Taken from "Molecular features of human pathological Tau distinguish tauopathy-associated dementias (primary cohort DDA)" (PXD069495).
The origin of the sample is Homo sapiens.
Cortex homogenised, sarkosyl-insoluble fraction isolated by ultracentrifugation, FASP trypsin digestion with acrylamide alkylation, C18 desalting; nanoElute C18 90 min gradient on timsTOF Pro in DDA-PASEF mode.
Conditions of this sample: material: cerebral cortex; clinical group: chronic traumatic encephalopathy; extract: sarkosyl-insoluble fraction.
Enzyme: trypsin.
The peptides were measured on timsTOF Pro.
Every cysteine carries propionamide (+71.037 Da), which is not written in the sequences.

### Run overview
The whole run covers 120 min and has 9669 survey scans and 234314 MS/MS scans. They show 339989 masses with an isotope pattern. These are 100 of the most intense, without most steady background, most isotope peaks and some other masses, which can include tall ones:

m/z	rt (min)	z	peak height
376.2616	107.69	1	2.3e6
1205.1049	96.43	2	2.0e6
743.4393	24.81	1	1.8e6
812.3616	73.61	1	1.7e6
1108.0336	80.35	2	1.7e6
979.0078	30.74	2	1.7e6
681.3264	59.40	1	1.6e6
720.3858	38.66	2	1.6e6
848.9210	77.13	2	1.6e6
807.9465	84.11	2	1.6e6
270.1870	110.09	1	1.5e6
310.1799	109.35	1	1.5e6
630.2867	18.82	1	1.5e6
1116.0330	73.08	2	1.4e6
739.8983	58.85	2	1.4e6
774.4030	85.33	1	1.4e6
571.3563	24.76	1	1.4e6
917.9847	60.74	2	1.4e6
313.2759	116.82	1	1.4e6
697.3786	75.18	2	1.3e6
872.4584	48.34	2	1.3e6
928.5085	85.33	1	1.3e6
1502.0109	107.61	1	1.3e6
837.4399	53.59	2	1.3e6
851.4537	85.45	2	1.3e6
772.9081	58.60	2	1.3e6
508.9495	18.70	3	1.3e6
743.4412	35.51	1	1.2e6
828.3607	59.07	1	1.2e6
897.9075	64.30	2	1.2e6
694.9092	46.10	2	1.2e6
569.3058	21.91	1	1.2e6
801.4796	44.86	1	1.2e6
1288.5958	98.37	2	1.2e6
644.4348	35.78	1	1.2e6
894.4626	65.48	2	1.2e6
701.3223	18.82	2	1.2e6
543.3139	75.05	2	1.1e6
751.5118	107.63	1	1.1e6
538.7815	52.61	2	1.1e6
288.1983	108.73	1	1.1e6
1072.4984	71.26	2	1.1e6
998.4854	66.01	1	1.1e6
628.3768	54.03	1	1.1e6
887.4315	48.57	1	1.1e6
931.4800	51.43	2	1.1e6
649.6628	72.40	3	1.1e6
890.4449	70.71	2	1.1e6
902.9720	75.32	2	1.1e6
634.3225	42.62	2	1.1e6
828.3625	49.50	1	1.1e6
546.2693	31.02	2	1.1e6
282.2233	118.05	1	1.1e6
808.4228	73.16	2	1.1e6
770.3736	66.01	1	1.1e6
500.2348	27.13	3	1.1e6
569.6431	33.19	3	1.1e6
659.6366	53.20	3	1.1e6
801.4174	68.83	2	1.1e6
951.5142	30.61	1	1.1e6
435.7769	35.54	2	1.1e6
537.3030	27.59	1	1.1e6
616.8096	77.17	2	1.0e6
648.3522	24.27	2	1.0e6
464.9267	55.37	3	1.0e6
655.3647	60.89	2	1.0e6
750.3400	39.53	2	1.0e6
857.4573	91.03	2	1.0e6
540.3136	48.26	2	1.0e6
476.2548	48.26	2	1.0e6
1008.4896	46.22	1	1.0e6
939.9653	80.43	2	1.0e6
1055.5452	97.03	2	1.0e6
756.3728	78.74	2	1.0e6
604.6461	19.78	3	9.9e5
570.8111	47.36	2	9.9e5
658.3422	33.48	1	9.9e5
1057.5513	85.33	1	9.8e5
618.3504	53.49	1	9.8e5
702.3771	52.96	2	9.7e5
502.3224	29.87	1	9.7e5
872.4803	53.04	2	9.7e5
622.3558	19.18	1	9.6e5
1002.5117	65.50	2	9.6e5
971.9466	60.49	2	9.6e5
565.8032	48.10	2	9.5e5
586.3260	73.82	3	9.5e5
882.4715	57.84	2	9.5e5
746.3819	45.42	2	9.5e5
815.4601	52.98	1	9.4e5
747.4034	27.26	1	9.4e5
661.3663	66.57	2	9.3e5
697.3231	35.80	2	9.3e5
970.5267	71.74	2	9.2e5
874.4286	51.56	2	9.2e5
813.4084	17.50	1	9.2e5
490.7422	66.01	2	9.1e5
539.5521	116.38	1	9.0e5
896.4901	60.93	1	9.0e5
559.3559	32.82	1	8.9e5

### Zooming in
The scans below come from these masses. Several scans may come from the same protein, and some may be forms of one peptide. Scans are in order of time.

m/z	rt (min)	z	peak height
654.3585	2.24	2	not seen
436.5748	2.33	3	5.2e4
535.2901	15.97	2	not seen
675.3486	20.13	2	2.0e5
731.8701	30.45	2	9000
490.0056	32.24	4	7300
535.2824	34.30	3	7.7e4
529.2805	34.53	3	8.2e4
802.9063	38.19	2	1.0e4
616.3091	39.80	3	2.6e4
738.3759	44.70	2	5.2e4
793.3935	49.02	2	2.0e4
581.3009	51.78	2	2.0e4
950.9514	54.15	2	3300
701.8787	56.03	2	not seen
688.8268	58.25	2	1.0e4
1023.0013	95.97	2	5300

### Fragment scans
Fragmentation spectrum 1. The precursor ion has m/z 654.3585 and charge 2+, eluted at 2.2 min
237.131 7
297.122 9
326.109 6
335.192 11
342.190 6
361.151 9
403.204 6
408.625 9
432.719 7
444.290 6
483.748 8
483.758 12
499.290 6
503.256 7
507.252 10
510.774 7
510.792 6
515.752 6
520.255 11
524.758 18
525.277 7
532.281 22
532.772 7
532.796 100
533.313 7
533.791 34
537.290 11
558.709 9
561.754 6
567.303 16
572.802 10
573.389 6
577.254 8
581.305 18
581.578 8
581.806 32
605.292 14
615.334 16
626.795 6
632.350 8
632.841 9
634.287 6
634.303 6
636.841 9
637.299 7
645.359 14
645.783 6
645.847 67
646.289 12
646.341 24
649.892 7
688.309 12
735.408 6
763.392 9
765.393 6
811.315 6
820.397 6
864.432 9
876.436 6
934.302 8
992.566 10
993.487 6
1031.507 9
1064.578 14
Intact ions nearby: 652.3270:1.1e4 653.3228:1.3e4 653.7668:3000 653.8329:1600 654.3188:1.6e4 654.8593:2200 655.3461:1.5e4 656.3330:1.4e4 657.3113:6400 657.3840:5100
Assignments: y(9) at 1064.578; y(9)^2 at 532.796; b(4) at 537.290; b(6) +PE at 763.392; b(7) +T at 864.432; b(7)^2 at 432.719; b(9)^2 +PS at 524.758; b(10)^2 +I at 581.305; b(9)-18^2 at 515.752; precursor-18^2 at 645.359; precursor-17^2 at 645.847
Candidates:
* KDHRPETPSIK [confident, 99%]
From: PH and SEC7 domain-containing protein 3 (PSD3, Q9NYI0)

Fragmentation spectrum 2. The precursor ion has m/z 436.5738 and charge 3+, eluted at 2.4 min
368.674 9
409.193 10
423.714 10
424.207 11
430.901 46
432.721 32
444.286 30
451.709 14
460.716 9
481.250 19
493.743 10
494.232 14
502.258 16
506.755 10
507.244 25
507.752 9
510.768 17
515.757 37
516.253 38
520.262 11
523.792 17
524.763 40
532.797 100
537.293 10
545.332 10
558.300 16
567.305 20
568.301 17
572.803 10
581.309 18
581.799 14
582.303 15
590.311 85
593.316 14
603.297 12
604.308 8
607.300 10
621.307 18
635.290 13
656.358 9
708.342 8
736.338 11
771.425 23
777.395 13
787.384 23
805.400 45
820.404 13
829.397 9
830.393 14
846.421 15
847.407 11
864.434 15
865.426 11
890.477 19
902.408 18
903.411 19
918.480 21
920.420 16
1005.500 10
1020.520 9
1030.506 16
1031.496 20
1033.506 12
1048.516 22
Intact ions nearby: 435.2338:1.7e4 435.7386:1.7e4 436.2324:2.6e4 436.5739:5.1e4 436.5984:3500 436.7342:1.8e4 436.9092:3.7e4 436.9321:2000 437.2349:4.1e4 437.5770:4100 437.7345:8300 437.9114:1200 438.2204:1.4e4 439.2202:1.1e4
The same neutral mass as scan 1, in a different charge state and at about the same time. Recurring here: that scan's b(4), b(7), b(7)^2, b(9)^2, b(10)^2 and y(9)^2.
Assignments: y(4) at 444.286; y(5) +T at 545.332; y(7) +PE at 771.425; y(9)^2 +HR at 532.797; y(10)^2 +D at 590.311; b(4) at 537.293; b(7) +PET at 864.434; b(7)^2 at 432.721; b(8)^2 +P at 481.250; b(9) +S at 1048.516; b(9)^2 at 524.763; b(10)^2 +I at 581.309; y(6)-18 at 656.358; y(9)-18^2 at 523.792; y(10)-17^2 at 581.799; b(4)-17 at 520.262; b(7)-18 at 846.421; b(7)-17 at 847.407; b(7)-18^2 at 423.714; b(7)-17^2 at 424.207; b(9)-18 at 1030.506; b(9)-17 at 1031.496; b(9)-18^2 at 515.757; b(9)-17^2 at 516.253; a(9) at 1020.520; precursor-17^3 at 430.901; internal DHR at 409.193; y(10)-17^2 13C at 582.303
Candidates:
* KDHRPETPSIK [confident, 99%]
From: PH and SEC7 domain-containing protein 3 (PSD3, Q9NYI0)

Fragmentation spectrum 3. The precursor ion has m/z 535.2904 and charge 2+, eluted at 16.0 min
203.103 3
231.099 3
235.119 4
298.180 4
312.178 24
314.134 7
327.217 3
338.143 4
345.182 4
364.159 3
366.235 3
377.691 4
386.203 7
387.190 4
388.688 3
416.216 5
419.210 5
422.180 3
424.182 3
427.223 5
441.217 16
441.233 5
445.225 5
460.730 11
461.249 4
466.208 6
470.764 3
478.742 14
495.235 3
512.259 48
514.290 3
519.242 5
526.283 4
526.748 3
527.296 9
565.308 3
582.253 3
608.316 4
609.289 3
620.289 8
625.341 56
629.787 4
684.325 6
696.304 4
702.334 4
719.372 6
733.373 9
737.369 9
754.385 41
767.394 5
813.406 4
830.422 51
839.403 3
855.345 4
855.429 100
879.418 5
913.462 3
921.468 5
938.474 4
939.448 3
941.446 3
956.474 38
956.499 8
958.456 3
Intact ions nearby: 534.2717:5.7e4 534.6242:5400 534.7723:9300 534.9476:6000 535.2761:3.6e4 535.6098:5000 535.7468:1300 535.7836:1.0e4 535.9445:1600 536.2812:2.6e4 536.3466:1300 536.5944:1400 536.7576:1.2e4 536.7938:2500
Assignments: y(2) +HR at 312.178; y(3) +E at 441.217; y(4) +A at 512.259; y(5) +L at 625.341; y(6) +E at 754.385; y(6)^2 at 377.691; y(7) +T at 855.429; y(8) +T at 956.474; y(8)^2 at 478.742; b(4) at 445.225; y(4)-17 at 495.235; y(5)-17 at 608.316; y(6)-17 at 737.369; y(7)-18^2 at 419.210; y(8)-18 at 938.474; y(8)-17 at 939.448; b(3)-18 at 298.180; b(4)-18 at 427.223; precursor-18^2 at 526.283; internal TT at 203.103; internal TE at 231.099; internal AEH at 338.143
Candidates:
* ITTELAEHR [confident, 99%]
From: PH and SEC7 domain-containing protein 3 (PSD3, Q9NYI0)

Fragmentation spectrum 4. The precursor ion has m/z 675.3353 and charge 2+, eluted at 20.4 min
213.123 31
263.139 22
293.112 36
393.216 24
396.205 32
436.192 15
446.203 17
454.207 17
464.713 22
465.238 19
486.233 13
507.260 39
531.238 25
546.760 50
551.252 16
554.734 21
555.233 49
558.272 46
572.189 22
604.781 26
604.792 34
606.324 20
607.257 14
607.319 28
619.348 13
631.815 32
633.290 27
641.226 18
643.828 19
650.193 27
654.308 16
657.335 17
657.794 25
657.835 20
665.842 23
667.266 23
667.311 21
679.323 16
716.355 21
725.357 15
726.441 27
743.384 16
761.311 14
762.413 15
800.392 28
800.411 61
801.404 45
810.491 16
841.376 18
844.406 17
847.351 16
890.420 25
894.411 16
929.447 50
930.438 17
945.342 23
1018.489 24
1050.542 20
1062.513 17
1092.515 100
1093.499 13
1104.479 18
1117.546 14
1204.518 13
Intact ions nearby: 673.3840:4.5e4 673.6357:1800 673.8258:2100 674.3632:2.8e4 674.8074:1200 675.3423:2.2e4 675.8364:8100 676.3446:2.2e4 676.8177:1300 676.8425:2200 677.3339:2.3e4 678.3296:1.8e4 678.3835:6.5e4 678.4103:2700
Assignments: y(4) at 507.260; y(5) +V at 606.324; y(6) +H at 743.384; y(7) +G at 800.411; y(8) +E at 929.447; y(9) +Y at 1092.515; y(9)^2 at 546.760; y(11)^2 +AV at 631.815; b(9) at 930.438; b(10) +C at 1104.479
Candidates:
* SAVYEGHVSCVK [confident, 99%]
From: Myotrophin (MTPN, P58546)

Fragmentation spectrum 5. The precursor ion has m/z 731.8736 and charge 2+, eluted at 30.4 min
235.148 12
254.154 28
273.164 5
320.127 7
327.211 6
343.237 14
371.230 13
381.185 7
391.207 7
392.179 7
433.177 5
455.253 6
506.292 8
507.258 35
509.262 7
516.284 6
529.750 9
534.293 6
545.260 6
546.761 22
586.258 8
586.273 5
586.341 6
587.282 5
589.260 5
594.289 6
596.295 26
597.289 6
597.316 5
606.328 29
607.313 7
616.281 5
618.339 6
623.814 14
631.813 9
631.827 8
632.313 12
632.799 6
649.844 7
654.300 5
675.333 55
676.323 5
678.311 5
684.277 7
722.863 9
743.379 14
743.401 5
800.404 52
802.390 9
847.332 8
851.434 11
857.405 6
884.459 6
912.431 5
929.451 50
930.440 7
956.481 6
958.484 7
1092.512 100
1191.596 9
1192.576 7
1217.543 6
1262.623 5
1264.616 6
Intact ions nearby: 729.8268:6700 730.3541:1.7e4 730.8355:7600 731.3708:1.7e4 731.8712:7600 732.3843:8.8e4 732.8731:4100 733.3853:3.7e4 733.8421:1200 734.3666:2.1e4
Relative to scan 4, the neutral mass is about 113.08 Da heavier. The peaks in common include scan 4's y(4), y(5), y(6), y(7), y(8), y(9), y(9)^2 and y(11)^2. Moved by the same mass: scan 4's b(10) to 1217.543 (b(11) here).
Assignments: y(4) at 507.258; y(5) +V at 606.328; y(6) +H at 743.379; y(7) +G at 800.404; y(8) +E at 929.451; y(9) +Y at 1092.512; y(9)^2 at 546.761; y(10) +V at 1191.596; y(10)^2 at 596.295; y(11) +A at 1262.623; y(11)^2 at 631.813; y(12)^2 +S at 675.333; b(4) at 371.230; b(5) +Y at 534.293; b(8) +EGH at 857.405; b(9) +V at 956.481; b(11) +SC at 1217.543; y(8)-17 at 912.431; y(10)-18^2 at 587.282; b(3)-18 at 254.154; b(5)-18 at 516.284; a(4) at 343.237; precursor-18^2 at 722.863; internal GHVS at 381.185; internal VYE at 392.179; y(11)^2 13C at 632.313
Candidates:
* LSAVYEGHVSCVK [confident, 99%]
From: Myotrophin (MTPN, P58546)

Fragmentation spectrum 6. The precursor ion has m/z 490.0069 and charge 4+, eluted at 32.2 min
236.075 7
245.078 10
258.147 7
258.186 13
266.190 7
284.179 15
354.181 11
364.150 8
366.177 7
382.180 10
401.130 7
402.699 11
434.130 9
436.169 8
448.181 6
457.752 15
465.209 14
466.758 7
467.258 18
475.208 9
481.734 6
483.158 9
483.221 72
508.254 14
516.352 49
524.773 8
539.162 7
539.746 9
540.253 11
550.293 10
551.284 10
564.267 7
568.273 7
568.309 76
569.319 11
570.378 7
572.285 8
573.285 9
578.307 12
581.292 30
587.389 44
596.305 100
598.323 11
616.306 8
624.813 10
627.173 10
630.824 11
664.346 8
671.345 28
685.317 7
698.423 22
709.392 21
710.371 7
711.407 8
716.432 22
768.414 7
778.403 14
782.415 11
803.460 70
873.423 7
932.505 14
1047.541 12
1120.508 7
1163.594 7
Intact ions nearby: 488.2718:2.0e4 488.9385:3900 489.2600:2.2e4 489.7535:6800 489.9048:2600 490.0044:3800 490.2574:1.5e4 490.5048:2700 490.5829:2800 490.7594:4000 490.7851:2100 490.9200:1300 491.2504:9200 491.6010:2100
Assignments: y(5) at 516.352; y(6) +A at 587.389; y(7) +E at 716.432; y(8) +S at 803.460; y(9) +E at 932.505; y(9)^2 at 466.758; y(10) +D at 1047.541; y(11)^2 +N at 581.292; y(12)^2 +S at 624.813; b(4) at 354.181; b(5) +E at 483.221; b(6) +L at 596.305; b(7) +L at 709.392; y(2)-17 at 258.186; y(7)-18 at 698.423; y(9)-18^2 at 457.752; y(11)-18^2 at 572.285; b(5)-18 at 465.209; b(8)-18 at 778.403; a(6) at 568.309; internal DE at 245.078; internal KE at 258.147
Candidates:
* (pyro)-EGGKELLSNDESEAAGLKK [likely, 70%]
From: PH and SEC7 domain-containing protein 3 (PSD3, Q9NYI0), if the peptide is right

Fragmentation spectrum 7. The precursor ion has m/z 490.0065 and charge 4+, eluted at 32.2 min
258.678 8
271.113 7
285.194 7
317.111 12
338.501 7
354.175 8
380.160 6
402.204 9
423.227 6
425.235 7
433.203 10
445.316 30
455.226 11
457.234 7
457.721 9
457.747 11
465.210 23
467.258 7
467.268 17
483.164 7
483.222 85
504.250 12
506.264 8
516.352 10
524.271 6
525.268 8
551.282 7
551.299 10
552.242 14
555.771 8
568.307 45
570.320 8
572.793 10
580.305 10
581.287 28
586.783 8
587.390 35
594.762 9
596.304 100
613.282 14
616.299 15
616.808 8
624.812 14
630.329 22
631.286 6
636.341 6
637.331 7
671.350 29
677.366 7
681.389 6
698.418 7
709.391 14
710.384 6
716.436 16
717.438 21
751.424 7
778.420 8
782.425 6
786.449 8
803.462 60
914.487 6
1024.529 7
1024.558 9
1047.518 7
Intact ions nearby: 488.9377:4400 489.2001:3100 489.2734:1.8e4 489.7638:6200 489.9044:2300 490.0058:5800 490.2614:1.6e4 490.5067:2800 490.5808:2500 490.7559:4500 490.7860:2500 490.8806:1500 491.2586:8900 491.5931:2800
Assignments: y(4) at 445.316; y(5) +A at 516.352; y(5)^2 at 258.678; y(6) +A at 587.390; y(7) +E at 716.436; y(8) +S at 803.462; y(10) +DE at 1047.518; y(10)^2 at 524.271; y(11)^2 +N at 581.287; y(12)^2 +S at 624.812; b(4) at 354.175; b(5) +E at 483.222; b(6) +L at 596.304; b(7) +L at 709.391; y(7)-18 at 698.418; y(8)-17 at 786.449; y(9)-18 at 914.487; y(9)-18^2 at 457.747; y(12)-17^2 at 616.299; b(5)-18 at 465.210; b(8)-18 at 778.420; b(10)-18^2 at 504.250; a(5) at 455.226; a(6) at 568.307; internal SND at 317.111
Candidates:
* E(-h2o)GGKELLSNDESEAAGLKK [possible, 50%]
* EGGKE(-h2o)LLSNDESEAAGLKK [possible, 40%]
Same sequence; the site is what is uncertain.
From: PH and SEC7 domain-containing protein 3 (PSD3, Q9NYI0)

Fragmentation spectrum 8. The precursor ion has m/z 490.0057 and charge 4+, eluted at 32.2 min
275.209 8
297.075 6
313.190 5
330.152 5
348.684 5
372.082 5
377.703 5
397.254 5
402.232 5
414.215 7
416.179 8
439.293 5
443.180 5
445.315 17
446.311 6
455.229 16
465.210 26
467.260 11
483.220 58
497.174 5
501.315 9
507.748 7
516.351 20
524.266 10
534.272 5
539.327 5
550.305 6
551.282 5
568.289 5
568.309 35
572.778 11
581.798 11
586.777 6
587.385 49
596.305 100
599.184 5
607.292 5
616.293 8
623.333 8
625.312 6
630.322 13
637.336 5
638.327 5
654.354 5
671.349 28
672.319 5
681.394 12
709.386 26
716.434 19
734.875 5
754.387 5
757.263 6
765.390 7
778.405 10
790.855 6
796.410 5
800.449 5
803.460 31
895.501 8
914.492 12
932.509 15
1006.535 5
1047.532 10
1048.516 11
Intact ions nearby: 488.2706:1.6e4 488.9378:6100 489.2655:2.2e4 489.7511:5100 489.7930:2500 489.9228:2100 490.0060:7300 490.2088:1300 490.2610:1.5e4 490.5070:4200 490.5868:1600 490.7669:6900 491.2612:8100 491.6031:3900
Assignments: y(2) +KK at 275.209; y(4) +GL at 445.315; y(5) +A at 516.351; y(6) +A at 587.385; y(7) +E at 716.434; y(8) +S at 803.460; y(8)^2 at 402.232; y(9) +E at 932.509; y(10) +D at 1047.532; y(10)^2 at 524.266; b(5) at 483.220; b(6) +L at 596.305; b(7) +L at 709.386; b(8) +S at 796.410; y(9)-18 at 914.492; y(11)-17^2 at 572.778; y(12)-17^2 at 616.293; b(5)-18 at 465.210; b(8)-18 at 778.405; a(6) at 568.309; a(7) at 681.394; internal AAGL at 313.190
Candidates:
* E(-h2o)GGKELLSNDESEAAGLKK [likely, 70%]
* EGGKE(-h2o)LLSNDESEAAGLKK [unlikely, 15%]
Same sequence; the site is what is uncertain.
From: PH and SEC7 domain-containing protein 3 (PSD3, Q9NYI0)

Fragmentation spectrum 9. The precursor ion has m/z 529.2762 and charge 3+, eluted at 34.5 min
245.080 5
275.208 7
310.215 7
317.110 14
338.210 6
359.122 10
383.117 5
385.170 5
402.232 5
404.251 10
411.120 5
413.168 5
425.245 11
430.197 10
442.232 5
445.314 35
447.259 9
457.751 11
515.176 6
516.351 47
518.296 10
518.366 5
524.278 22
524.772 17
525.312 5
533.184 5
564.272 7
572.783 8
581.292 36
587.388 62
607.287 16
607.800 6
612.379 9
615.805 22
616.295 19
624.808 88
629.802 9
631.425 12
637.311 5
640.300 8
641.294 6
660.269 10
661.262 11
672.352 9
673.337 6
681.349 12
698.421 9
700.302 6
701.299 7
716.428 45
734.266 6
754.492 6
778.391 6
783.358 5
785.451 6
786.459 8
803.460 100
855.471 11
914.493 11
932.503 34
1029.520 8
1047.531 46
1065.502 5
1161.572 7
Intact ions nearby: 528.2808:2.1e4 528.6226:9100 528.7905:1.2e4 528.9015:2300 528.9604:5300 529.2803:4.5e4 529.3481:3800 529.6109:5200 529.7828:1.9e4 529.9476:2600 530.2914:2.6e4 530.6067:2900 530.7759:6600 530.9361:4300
Assignments: y(2) +KK at 275.208; y(4) +GL at 445.314; y(5) +A at 516.351; y(6) +A at 587.388; y(7) +E at 716.428; y(8) +S at 803.460; y(8)^2 at 402.232; y(9) +E at 932.503; y(10) +D at 1047.531; y(10)^2 at 524.278; y(11) +N at 1161.572; y(11)^2 at 581.292; y(12)^2 +S at 624.808; y(13)^2 +L at 681.349; b(3) +(pyro)-ELL at 338.210; b(4) +S at 425.245; b(7) +NDE at 783.358; y(7)-18 at 698.421; y(8)-18 at 785.451; y(9)-18 at 914.493; y(9)-18^2 at 457.751; y(10)-18 at 1029.520; y(11)-17^2 at 572.783; y(12)-18^2 at 615.805; y(12)-17^2 at 616.295; y(13)-18^2 at 672.352; a(3) at 310.215; internal SND at 317.110; internal NDE at 359.122; internal LSND at 430.197
Candidates:
* (pyro)-ELLSNDESEAAGLKK [likely, 75%]
From: PH and SEC7 domain-containing protein 3 (PSD3, Q9NYI0), if the peptide is right

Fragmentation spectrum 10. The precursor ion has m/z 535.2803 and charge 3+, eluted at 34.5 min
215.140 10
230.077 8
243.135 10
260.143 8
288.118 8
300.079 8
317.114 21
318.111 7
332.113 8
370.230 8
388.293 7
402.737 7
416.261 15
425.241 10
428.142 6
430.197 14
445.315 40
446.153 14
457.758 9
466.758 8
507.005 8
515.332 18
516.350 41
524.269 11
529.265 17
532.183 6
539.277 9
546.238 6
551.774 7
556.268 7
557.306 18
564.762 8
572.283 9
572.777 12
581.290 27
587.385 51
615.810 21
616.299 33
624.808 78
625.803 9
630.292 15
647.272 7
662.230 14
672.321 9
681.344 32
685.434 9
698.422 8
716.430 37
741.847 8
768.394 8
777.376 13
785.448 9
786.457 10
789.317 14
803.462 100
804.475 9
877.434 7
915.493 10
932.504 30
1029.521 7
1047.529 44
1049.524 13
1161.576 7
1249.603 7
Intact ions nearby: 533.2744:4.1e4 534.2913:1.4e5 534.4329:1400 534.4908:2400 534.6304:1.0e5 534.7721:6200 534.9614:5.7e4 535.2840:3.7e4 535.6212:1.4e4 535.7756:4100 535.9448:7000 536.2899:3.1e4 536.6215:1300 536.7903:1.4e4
Assignments: y(3) +LKK at 388.293; y(4) +G at 445.315; y(5) +A at 516.350; y(6) +A at 587.385; y(7) +E at 716.430; y(8) +S at 803.462; y(9) +E at 932.504; y(9)^2 at 466.758; y(10) +D at 1047.529; y(10)^2 at 524.269; y(11) +N at 1161.576; y(11)^2 at 581.290; y(12)^2 +S at 624.808; y(13)^2 +L at 681.344; b(2) +EL at 243.135; b(6) at 672.321; y(7)-18 at 698.422; y(8)-18 at 785.448; y(10)-18 at 1029.521; y(11)-18^2 at 572.283; y(11)-17^2 at 572.777; y(12)-17^2 at 616.299; b(4)-18 at 425.241; b(5)-18 at 539.277; a(2) at 215.140; internal ND at 230.077; internal SEA at 288.118; internal LSND at 430.197; internal SNDE at 446.153
Candidates:
* ELLSNDESEAAGLKK [confident, 99%]
From: PH and SEC7 domain-containing protein 3 (PSD3, Q9NYI0)

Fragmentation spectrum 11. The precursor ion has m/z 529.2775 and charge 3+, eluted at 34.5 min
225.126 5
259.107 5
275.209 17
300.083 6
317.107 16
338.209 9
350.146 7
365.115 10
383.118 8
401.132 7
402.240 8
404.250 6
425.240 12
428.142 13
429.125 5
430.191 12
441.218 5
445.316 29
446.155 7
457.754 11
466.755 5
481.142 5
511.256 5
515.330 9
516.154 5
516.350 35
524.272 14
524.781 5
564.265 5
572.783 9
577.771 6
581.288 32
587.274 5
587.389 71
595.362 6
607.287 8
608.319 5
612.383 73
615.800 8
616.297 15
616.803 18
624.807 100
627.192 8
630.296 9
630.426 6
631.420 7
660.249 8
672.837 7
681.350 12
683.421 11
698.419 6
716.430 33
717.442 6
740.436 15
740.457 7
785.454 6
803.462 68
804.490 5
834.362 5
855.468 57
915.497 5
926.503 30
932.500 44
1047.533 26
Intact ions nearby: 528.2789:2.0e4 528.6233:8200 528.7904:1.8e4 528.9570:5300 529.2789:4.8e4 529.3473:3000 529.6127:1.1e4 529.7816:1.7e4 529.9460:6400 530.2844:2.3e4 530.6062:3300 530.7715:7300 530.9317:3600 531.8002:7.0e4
Against scan 10, this peptide measures about 18.01 Da lighter. Recurring here: scan 10's y(8), y(9), y(9)^2, y(10), y(10)^2, y(11)^2, y(12)^2 and y(13)^2. Moved by the same mass: that scan's b(2) to 225.126.
Assignments: y(2) +KK at 275.209; y(4) +GL at 445.316; y(5) +A at 516.350; y(6) +A at 587.389; y(7) +E at 716.430; y(8) +S at 803.462; y(8)^2 at 402.240; y(9) +E at 932.500; y(9)^2 at 466.755; y(10) +D at 1047.533; y(10)^2 at 524.272; y(11)^2 +N at 581.288; y(12)^2 +S at 624.807; y(13)^2 +L at 681.350; b(2) +(pyro)-EL at 225.126; b(3) +L at 338.209; b(4) +S at 425.240; y(7)-18 at 698.419; y(8)-18 at 785.454; y(9)-18^2 at 457.754; y(11)-17^2 at 572.783; y(12)-18^2 at 615.800; y(12)-17^2 at 616.297; y(13)-17^2 at 672.837; internal SND at 317.107; internal LSND at 430.191; internal SNDE at 446.155; y(12)-17^2 13C at 616.803
Candidates:
* (pyro)-ELLSNDESEAAGLKK [likely, 75%]
From: PH and SEC7 domain-containing protein 3 (PSD3, Q9NYI0), if the peptide is right

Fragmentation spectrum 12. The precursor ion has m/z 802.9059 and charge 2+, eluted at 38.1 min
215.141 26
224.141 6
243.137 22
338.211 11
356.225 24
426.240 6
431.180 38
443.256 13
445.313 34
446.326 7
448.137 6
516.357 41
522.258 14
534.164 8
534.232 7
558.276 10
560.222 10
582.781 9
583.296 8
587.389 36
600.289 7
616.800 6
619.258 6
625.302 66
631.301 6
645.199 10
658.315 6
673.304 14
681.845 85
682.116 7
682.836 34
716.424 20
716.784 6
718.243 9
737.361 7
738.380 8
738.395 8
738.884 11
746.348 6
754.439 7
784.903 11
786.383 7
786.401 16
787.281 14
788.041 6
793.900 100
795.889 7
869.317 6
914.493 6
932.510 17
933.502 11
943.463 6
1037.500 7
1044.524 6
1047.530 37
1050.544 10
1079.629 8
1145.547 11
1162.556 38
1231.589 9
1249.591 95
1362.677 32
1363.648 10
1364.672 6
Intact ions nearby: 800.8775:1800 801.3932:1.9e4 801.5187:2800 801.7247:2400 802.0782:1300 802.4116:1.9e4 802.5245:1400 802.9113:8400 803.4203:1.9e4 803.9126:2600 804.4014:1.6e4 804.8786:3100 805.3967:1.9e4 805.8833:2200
Relative to scan 10, the neutral mass is about 0.98 Da heavier. Shared peaks include that scan's b(2), y(4), y(5), y(6), y(7), y(9) and y(10). Moved by the same mass, divided by the ion's charge: that scan's b(6) to 673.304, y(11) to 1162.556, y(12)^2 to 625.302, y(13)^2 to 681.845.
Assignments: y(4) at 445.313; y(5) +A at 516.357; y(6) +A at 587.389; y(7) +E at 716.424; y(9) +ES at 932.510; y(10) +D at 1047.530; y(11) +N(deam) at 1162.556; y(12) +S at 1249.591; y(12)^2 at 625.302; y(13) +L at 1362.677; y(13)^2 at 681.845; y(14)^2 +L at 738.380; b(2) +EL at 243.137; b(3) +L at 356.225; b(4) +S at 443.256; b(5) +N(deam) at 558.276; b(6) +D at 673.304; y(9)-18 at 914.493; y(11)-17 at 1145.547; y(12)-18 at 1231.589; b(3)-18 at 338.211; a(2) at 215.141; precursor-18^2 at 793.900; internal LSN(deam)D at 431.180; y(14)^2 13C at 738.884
Candidates:
* ELLSN(deam)DESEAAGLKK [confident, 99%]
From: PH and SEC7 domain-containing protein 3 (PSD3, Q9NYI0)

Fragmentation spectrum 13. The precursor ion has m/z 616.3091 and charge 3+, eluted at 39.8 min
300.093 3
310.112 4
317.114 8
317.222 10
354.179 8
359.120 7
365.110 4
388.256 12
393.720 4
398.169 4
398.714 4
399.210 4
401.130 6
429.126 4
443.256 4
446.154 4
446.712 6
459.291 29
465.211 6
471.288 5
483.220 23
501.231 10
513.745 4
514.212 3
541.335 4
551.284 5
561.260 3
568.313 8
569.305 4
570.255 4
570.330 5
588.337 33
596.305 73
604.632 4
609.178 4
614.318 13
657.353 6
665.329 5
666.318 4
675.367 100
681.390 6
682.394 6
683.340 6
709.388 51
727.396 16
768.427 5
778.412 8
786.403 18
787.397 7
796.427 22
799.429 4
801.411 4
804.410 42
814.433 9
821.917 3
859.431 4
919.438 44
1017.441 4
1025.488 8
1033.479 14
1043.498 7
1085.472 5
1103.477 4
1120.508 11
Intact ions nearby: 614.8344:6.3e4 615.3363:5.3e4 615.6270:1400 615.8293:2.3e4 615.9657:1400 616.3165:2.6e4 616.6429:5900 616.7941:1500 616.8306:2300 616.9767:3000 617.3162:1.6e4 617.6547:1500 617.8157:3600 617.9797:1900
Assignments: y(3) +GLK at 317.222; y(4) +A at 388.256; y(5) +A at 459.291; y(6) +E at 588.337; y(7) +S at 675.367; y(8) +E at 804.410; y(9) +D at 919.438; y(10) +N at 1033.479; y(11) +S at 1120.508; y(17)^2 at 859.431; b(5) at 501.231; b(6) +L at 614.318; b(7) +L at 727.396; b(8) +S at 814.433; b(10) +ND at 1043.498; y(6)-18 at 570.330; y(7)-18 at 657.353; y(8)-18 at 786.403; y(11)-17 at 1103.477; y(13)-17^2 at 665.329; y(16)-18^2 at 821.917; b(4)-18 at 354.179; b(5)-18 at 483.220; b(6)-18 at 596.305; b(7)-18 at 709.388; b(8)-18 at 796.427; b(8)-18^2 at 398.714; b(8)-17^2 at 399.210; b(10)-18 at 1025.488; b(10)-17^2 at 513.745; internal NDE at 359.120; internal SNDE at 446.154
Candidates:
* EGGKELLSNDESEAAGLK [confident, 99%]
From: PH and SEC7 domain-containing protein 3 (PSD3, Q9NYI0)

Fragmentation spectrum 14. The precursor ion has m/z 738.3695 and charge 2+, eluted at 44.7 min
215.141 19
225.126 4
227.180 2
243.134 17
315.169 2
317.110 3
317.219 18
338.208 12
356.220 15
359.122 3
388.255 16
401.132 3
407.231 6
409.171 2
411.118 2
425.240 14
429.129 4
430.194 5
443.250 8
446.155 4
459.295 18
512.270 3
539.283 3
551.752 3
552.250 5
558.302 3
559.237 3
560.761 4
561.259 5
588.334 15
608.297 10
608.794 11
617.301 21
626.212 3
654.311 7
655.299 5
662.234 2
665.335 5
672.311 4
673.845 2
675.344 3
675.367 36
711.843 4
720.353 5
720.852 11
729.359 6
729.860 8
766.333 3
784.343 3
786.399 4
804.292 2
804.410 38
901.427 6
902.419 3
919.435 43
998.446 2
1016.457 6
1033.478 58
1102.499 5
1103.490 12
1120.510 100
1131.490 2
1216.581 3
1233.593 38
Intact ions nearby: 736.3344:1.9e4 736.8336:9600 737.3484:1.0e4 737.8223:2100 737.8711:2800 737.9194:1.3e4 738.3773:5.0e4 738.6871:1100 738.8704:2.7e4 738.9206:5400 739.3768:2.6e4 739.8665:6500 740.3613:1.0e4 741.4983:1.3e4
Relative to scan 10, this peptide measures about 128.09 Da lighter. Recurring here: that scan's b(2). Moved by the same mass: scan 10's y(4) to 317.219 (y(3) here), y(5) to 388.255 (y(4) here), y(6) to 459.295 (y(5) here), y(7) to 588.334 (y(6) here), y(8) to 675.367 (y(7) here).
Assignments: y(3) +GLK at 317.219; y(4) +A at 388.255; y(5) +A at 459.295; y(6) +E at 588.334; y(7) +S at 675.367; y(8) +E at 804.410; y(9) +D at 919.435; y(10) +N at 1033.478; y(11) +S at 1120.510; y(11)^2 at 560.761; y(12) +L at 1233.593; y(12)^2 at 617.301; y(13)^2 +L at 673.845; b(2) +EL at 243.134; b(3) +L at 356.220; b(4) +S at 443.250; y(8)-18 at 786.399; y(9)-18 at 901.427; y(9)-17 at 902.419; y(10)-17 at 1016.457; y(11)-18 at 1102.499; y(11)-17 at 1103.490; y(11)-18^2 at 551.752; y(11)-17^2 at 552.250; y(12)-17 at 1216.581; y(12)-18^2 at 608.297; y(12)-17^2 at 608.794; y(13)-17^2 at 665.335; b(2)-18 at 225.126; b(3)-18 at 338.208; b(4)-18 at 425.240; b(5)-18 at 539.283; b(6)-18 at 654.311; b(6)-17 at 655.299; b(7)-17 at 784.343; a(2) at 215.141; precursor-18^2 at 729.359; precursor-17^2 at 729.860; internal LSN at 315.169; internal SND at 317.110; internal NDE at 359.122; internal LSND at 430.194; internal SNDE at 446.155; y(11)^2 13C at 561.259
Candidates:
* ELLSNDESEAAGLK [confident, 99%]
From: PH and SEC7 domain-containing protein 3 (PSD3, Q9NYI0)

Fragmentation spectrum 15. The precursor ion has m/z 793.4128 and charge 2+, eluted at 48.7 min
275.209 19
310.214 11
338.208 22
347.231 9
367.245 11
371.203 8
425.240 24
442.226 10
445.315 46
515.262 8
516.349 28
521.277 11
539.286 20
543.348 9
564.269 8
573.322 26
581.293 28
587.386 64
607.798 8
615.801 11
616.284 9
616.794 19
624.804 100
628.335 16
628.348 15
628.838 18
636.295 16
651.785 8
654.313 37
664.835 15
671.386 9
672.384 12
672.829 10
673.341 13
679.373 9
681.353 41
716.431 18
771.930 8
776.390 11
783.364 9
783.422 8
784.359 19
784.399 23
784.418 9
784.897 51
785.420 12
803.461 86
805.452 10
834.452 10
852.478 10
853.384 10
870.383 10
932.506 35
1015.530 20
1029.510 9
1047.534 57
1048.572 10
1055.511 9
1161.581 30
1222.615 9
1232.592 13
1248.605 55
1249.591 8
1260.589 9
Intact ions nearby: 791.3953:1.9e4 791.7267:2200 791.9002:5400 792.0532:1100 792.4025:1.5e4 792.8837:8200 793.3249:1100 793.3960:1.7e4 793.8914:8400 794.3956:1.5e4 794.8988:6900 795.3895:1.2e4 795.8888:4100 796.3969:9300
Relative to scan 10, the neutral mass is about 18.01 Da lighter. Shared peaks include that scan's y(7), y(8), y(9), y(10), y(11), y(11)^2, y(12)^2 and y(13)^2. Shifted by that mass: scan 10's b(6) to 654.313.
Assignments: y(2) +KK at 275.209; y(4) +GL at 445.315; y(5) +A at 516.349; y(6) +A at 587.386; y(7) +E at 716.431; y(8) +S at 803.461; y(9) +E at 932.506; y(10) +D at 1047.534; y(11) +N at 1161.581; y(11)^2 at 581.293; y(12) +S at 1248.605; y(12)^2 at 624.804; y(13)^2 +L at 681.353; b(3) +(pyro)-ELL at 338.208; b(4) +S at 425.240; b(5) +N at 539.286; b(6) +D at 654.313; b(7) +E at 783.364; b(8) +S at 870.383; y(10)-18 at 1029.510; y(10)-18^2 at 515.262; y(12)-18^2 at 615.801; y(12)-17^2 at 616.284; y(13)-17^2 at 672.829; b(5)-18 at 521.277; b(6)-18 at 636.295; a(3) at 310.214; precursor-18^2 at 784.399; precursor-17^2 at 784.897
Candidates:
* (pyro)-ELLSNDESEAAGLKK [likely, 75%]
From: PH and SEC7 domain-containing protein 3 (PSD3, Q9NYI0), if the peptide is right

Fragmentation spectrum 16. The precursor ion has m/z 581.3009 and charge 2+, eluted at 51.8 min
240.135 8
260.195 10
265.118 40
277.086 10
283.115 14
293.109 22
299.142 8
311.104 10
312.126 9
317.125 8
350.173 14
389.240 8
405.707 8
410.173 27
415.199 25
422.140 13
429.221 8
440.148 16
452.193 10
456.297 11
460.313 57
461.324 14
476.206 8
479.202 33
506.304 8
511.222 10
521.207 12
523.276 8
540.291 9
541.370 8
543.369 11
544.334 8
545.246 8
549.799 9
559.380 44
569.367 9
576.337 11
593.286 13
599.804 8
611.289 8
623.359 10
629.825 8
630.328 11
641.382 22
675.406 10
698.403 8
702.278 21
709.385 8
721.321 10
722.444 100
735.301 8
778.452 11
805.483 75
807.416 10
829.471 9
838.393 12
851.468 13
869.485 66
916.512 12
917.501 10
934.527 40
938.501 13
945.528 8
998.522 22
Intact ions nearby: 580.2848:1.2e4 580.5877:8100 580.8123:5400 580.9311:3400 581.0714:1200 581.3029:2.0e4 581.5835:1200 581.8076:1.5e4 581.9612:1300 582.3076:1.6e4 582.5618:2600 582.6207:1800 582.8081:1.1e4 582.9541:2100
Assignments: y(2) +LK at 260.195; y(4) +SI at 460.313; y(5) +V at 559.380; y(6) +Y at 722.444; y(7) +M(ox) at 869.485; y(8) +E at 998.522; b(2) +YE at 293.109; b(3) +M(ox) at 440.148; b(5) +YV at 702.278; y(5)-18 at 541.370; y(7)-64 at 805.483; y(7)-18 at 851.468; y(8)-64 at 934.527; b(3)-18 at 422.140; b(7)-64 at 838.393; a(2) at 265.118; internal YVS at 350.173; internal M(ox)YV at 410.173
Candidates:
* YEM(ox)YVSILK [confident, 99%]
From: PH and SEC7 domain-containing protein 3 (PSD3, Q9NYI0)

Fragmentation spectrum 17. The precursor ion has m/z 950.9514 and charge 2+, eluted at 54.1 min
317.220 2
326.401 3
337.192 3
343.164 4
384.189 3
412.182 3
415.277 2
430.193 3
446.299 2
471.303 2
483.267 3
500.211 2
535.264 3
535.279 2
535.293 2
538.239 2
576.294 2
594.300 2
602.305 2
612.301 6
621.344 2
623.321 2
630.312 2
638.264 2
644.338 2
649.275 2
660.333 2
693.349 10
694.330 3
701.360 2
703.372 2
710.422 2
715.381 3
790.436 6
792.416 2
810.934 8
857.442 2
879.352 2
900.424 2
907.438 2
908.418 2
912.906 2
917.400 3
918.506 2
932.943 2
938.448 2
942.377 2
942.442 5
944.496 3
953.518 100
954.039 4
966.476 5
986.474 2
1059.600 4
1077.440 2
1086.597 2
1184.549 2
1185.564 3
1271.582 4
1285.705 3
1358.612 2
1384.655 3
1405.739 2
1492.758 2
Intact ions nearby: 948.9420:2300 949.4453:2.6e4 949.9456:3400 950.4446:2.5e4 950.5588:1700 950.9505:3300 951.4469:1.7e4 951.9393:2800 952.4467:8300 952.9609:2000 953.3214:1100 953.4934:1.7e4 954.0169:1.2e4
Assignments: y(5) at 535.279; y(7) +AS at 693.349; y(8) +V at 792.416; y(10) +SS at 966.476; y(12) +SM at 1184.549; y(13) +S at 1271.582; y(14) +L at 1384.655; y(19)^2 at 907.438; b(4) at 343.164; b(5) +S at 430.193; b(7) +SL at 630.312; b(5)-18 at 412.182; b(7)-18 at 612.301; b(10)-18 at 917.400; precursor-17^2 at 942.442
Candidates:
* SPSASSLSSMSSVASSVSSR [confident, 99%]
From: CAP-Gly domain-containing linker protein 1 (CLIP1, P30622)

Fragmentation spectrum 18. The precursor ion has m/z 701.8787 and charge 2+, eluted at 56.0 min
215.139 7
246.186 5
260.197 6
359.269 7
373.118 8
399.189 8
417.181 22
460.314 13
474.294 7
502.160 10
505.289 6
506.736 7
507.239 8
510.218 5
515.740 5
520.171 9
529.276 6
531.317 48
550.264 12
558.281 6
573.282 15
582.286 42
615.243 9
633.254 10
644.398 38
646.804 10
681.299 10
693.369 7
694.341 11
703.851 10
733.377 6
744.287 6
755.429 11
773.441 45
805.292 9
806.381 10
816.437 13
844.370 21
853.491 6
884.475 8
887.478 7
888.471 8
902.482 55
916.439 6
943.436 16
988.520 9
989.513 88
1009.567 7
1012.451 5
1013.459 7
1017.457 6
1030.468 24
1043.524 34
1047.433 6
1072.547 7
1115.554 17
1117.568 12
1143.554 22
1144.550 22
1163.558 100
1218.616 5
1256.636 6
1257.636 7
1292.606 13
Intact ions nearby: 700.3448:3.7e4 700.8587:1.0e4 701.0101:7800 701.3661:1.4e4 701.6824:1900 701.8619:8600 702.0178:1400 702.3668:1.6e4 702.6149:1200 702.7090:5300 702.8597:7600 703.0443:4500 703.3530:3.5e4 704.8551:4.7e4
Compared with scan 16, this peptide measures about 241.16 Da heavier. Shared peaks include that scan's y(2) and y(4). Moved by the same mass: that scan's b(3) to 681.299 (b(5) here), b(5) to 943.436 (b(7) here).
Assignments: y(2) +LK at 260.197; y(4) +SI at 460.314; y(7) +MYV at 853.491; b(4) at 550.264; b(5) +M at 681.299; b(6) +Y at 844.370; b(7) +V at 943.436; b(8) +S at 1030.468; b(8)^2 at 515.740; b(9) +I at 1143.554; b(10) +L at 1256.636; b(8)-18 at 1012.451; b(8)-18^2 at 506.736; a(9) at 1115.554; precursor-17^2 at 693.369; b(8)-18^2 13C at 507.239; b(9) 13C at 1144.550; b(10) 13C at 1257.636
Candidates:
* TRYEMYVSILK [confident, 99%]
From: PH and SEC7 domain-containing protein 3 (PSD3, Q9NYI0)

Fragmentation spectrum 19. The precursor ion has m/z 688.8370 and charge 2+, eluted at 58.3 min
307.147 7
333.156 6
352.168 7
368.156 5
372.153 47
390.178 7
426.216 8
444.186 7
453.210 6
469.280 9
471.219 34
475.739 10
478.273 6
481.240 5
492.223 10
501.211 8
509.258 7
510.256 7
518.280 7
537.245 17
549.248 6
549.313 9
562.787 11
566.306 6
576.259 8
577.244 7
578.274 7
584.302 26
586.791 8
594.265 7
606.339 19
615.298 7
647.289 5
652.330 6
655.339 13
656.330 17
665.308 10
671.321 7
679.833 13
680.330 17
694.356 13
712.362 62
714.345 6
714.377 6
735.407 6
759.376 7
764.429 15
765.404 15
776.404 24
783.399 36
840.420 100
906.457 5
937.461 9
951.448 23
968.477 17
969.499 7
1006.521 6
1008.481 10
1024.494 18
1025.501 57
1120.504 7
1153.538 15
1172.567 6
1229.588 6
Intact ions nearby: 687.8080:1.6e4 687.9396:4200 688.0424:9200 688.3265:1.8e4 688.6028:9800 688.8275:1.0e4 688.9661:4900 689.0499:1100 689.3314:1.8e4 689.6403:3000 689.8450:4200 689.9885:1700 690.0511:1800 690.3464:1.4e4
Assignments: none
Candidates: none found

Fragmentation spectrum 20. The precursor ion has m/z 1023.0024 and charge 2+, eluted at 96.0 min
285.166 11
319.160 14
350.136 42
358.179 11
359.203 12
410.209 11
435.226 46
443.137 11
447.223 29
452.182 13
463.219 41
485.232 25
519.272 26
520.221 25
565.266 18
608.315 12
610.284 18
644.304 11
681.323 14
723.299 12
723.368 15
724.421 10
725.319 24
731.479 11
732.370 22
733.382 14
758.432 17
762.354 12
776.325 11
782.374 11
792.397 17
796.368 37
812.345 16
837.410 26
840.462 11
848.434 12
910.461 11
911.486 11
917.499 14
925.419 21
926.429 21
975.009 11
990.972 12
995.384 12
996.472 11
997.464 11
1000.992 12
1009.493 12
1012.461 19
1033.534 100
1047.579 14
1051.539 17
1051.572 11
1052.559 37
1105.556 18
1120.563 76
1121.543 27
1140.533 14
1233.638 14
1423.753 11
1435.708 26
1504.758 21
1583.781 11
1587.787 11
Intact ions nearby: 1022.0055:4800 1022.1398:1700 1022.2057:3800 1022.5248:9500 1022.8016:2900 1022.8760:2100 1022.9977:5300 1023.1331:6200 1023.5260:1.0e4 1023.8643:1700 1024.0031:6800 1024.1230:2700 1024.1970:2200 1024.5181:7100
Assignments: y(3) +GDK at 319.160; y(5) +LS at 519.272; y(7) +GF at 723.368; y(8) +N at 837.410; y(10) +PV at 1033.534; y(11) +S at 1120.563; y(12) +L at 1233.638; y(14) +DS at 1435.708; y(16)^2 +IF at 848.434; b(3) +YDA at 350.136; b(4) +I at 463.219; b(5) +F at 610.284; b(6) +D at 725.319; b(7) +S at 812.345; b(8) +L at 925.419; b(9) +S at 1012.461; y(12)-18^2 at 608.315; a(4) at 435.226; internal DAIF at 447.223; b(8) 13C at 926.429
Candidates:
* YDAIFDSLSPVNGFLSGDK [confident, 99%]
From: Epidermal growth factor receptor substrate 15 (EPS15, P42566)

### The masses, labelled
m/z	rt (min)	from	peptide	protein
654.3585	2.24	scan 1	KDHRPETPSIK	PSD3
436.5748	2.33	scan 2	KDHRPETPSIK	PSD3
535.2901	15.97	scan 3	ITTELAEHR	PSD3
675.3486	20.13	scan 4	SAVYEGHVSCVK	MTPN
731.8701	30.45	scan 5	LSAVYEGHVSCVK	MTPN
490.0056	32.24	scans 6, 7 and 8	(pyro)-EGGKELLSNDESEAAGLKK (uncertain)	PSD3, if the peptide is right
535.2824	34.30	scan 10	ELLSNDESEAAGLKK	PSD3
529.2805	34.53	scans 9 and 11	(pyro)-ELLSNDESEAAGLKK (uncertain)	PSD3, if the peptide is right
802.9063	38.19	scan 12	ELLSN(deam)DESEAAGLKK	PSD3
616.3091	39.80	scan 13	EGGKELLSNDESEAAGLK	PSD3
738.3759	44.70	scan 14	ELLSNDESEAAGLK	PSD3
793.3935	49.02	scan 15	(pyro)-ELLSNDESEAAGLKK (uncertain)	PSD3, if the peptide is right
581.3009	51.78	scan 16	YEM(ox)YVSILK	PSD3
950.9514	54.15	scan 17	SPSASSLSSMSSVASSVSSR	CLIP1
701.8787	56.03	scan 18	TRYEMYVSILK	PSD3
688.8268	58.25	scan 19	no label	-
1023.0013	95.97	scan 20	YDAIFDSLSPVNGFLSGDK	EPS15

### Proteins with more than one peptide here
- Scans 1, 2, 3, 7, 8, 10, 12, 13, 14, 16 and 18: 8 peptides of PH and SEC7 domain-containing protein 3 (PSD3, Q9NYI0). These scans cover residues 943-951, 979-1008 and 1034-1044 of its 1048 residues. Scans 6, 9, 11 and 15 may belong here too.
- Scans 4 and 5: 2 peptides of Myotrophin (MTPN, P58546). These scans cover residues 73-85 of its 118 residues.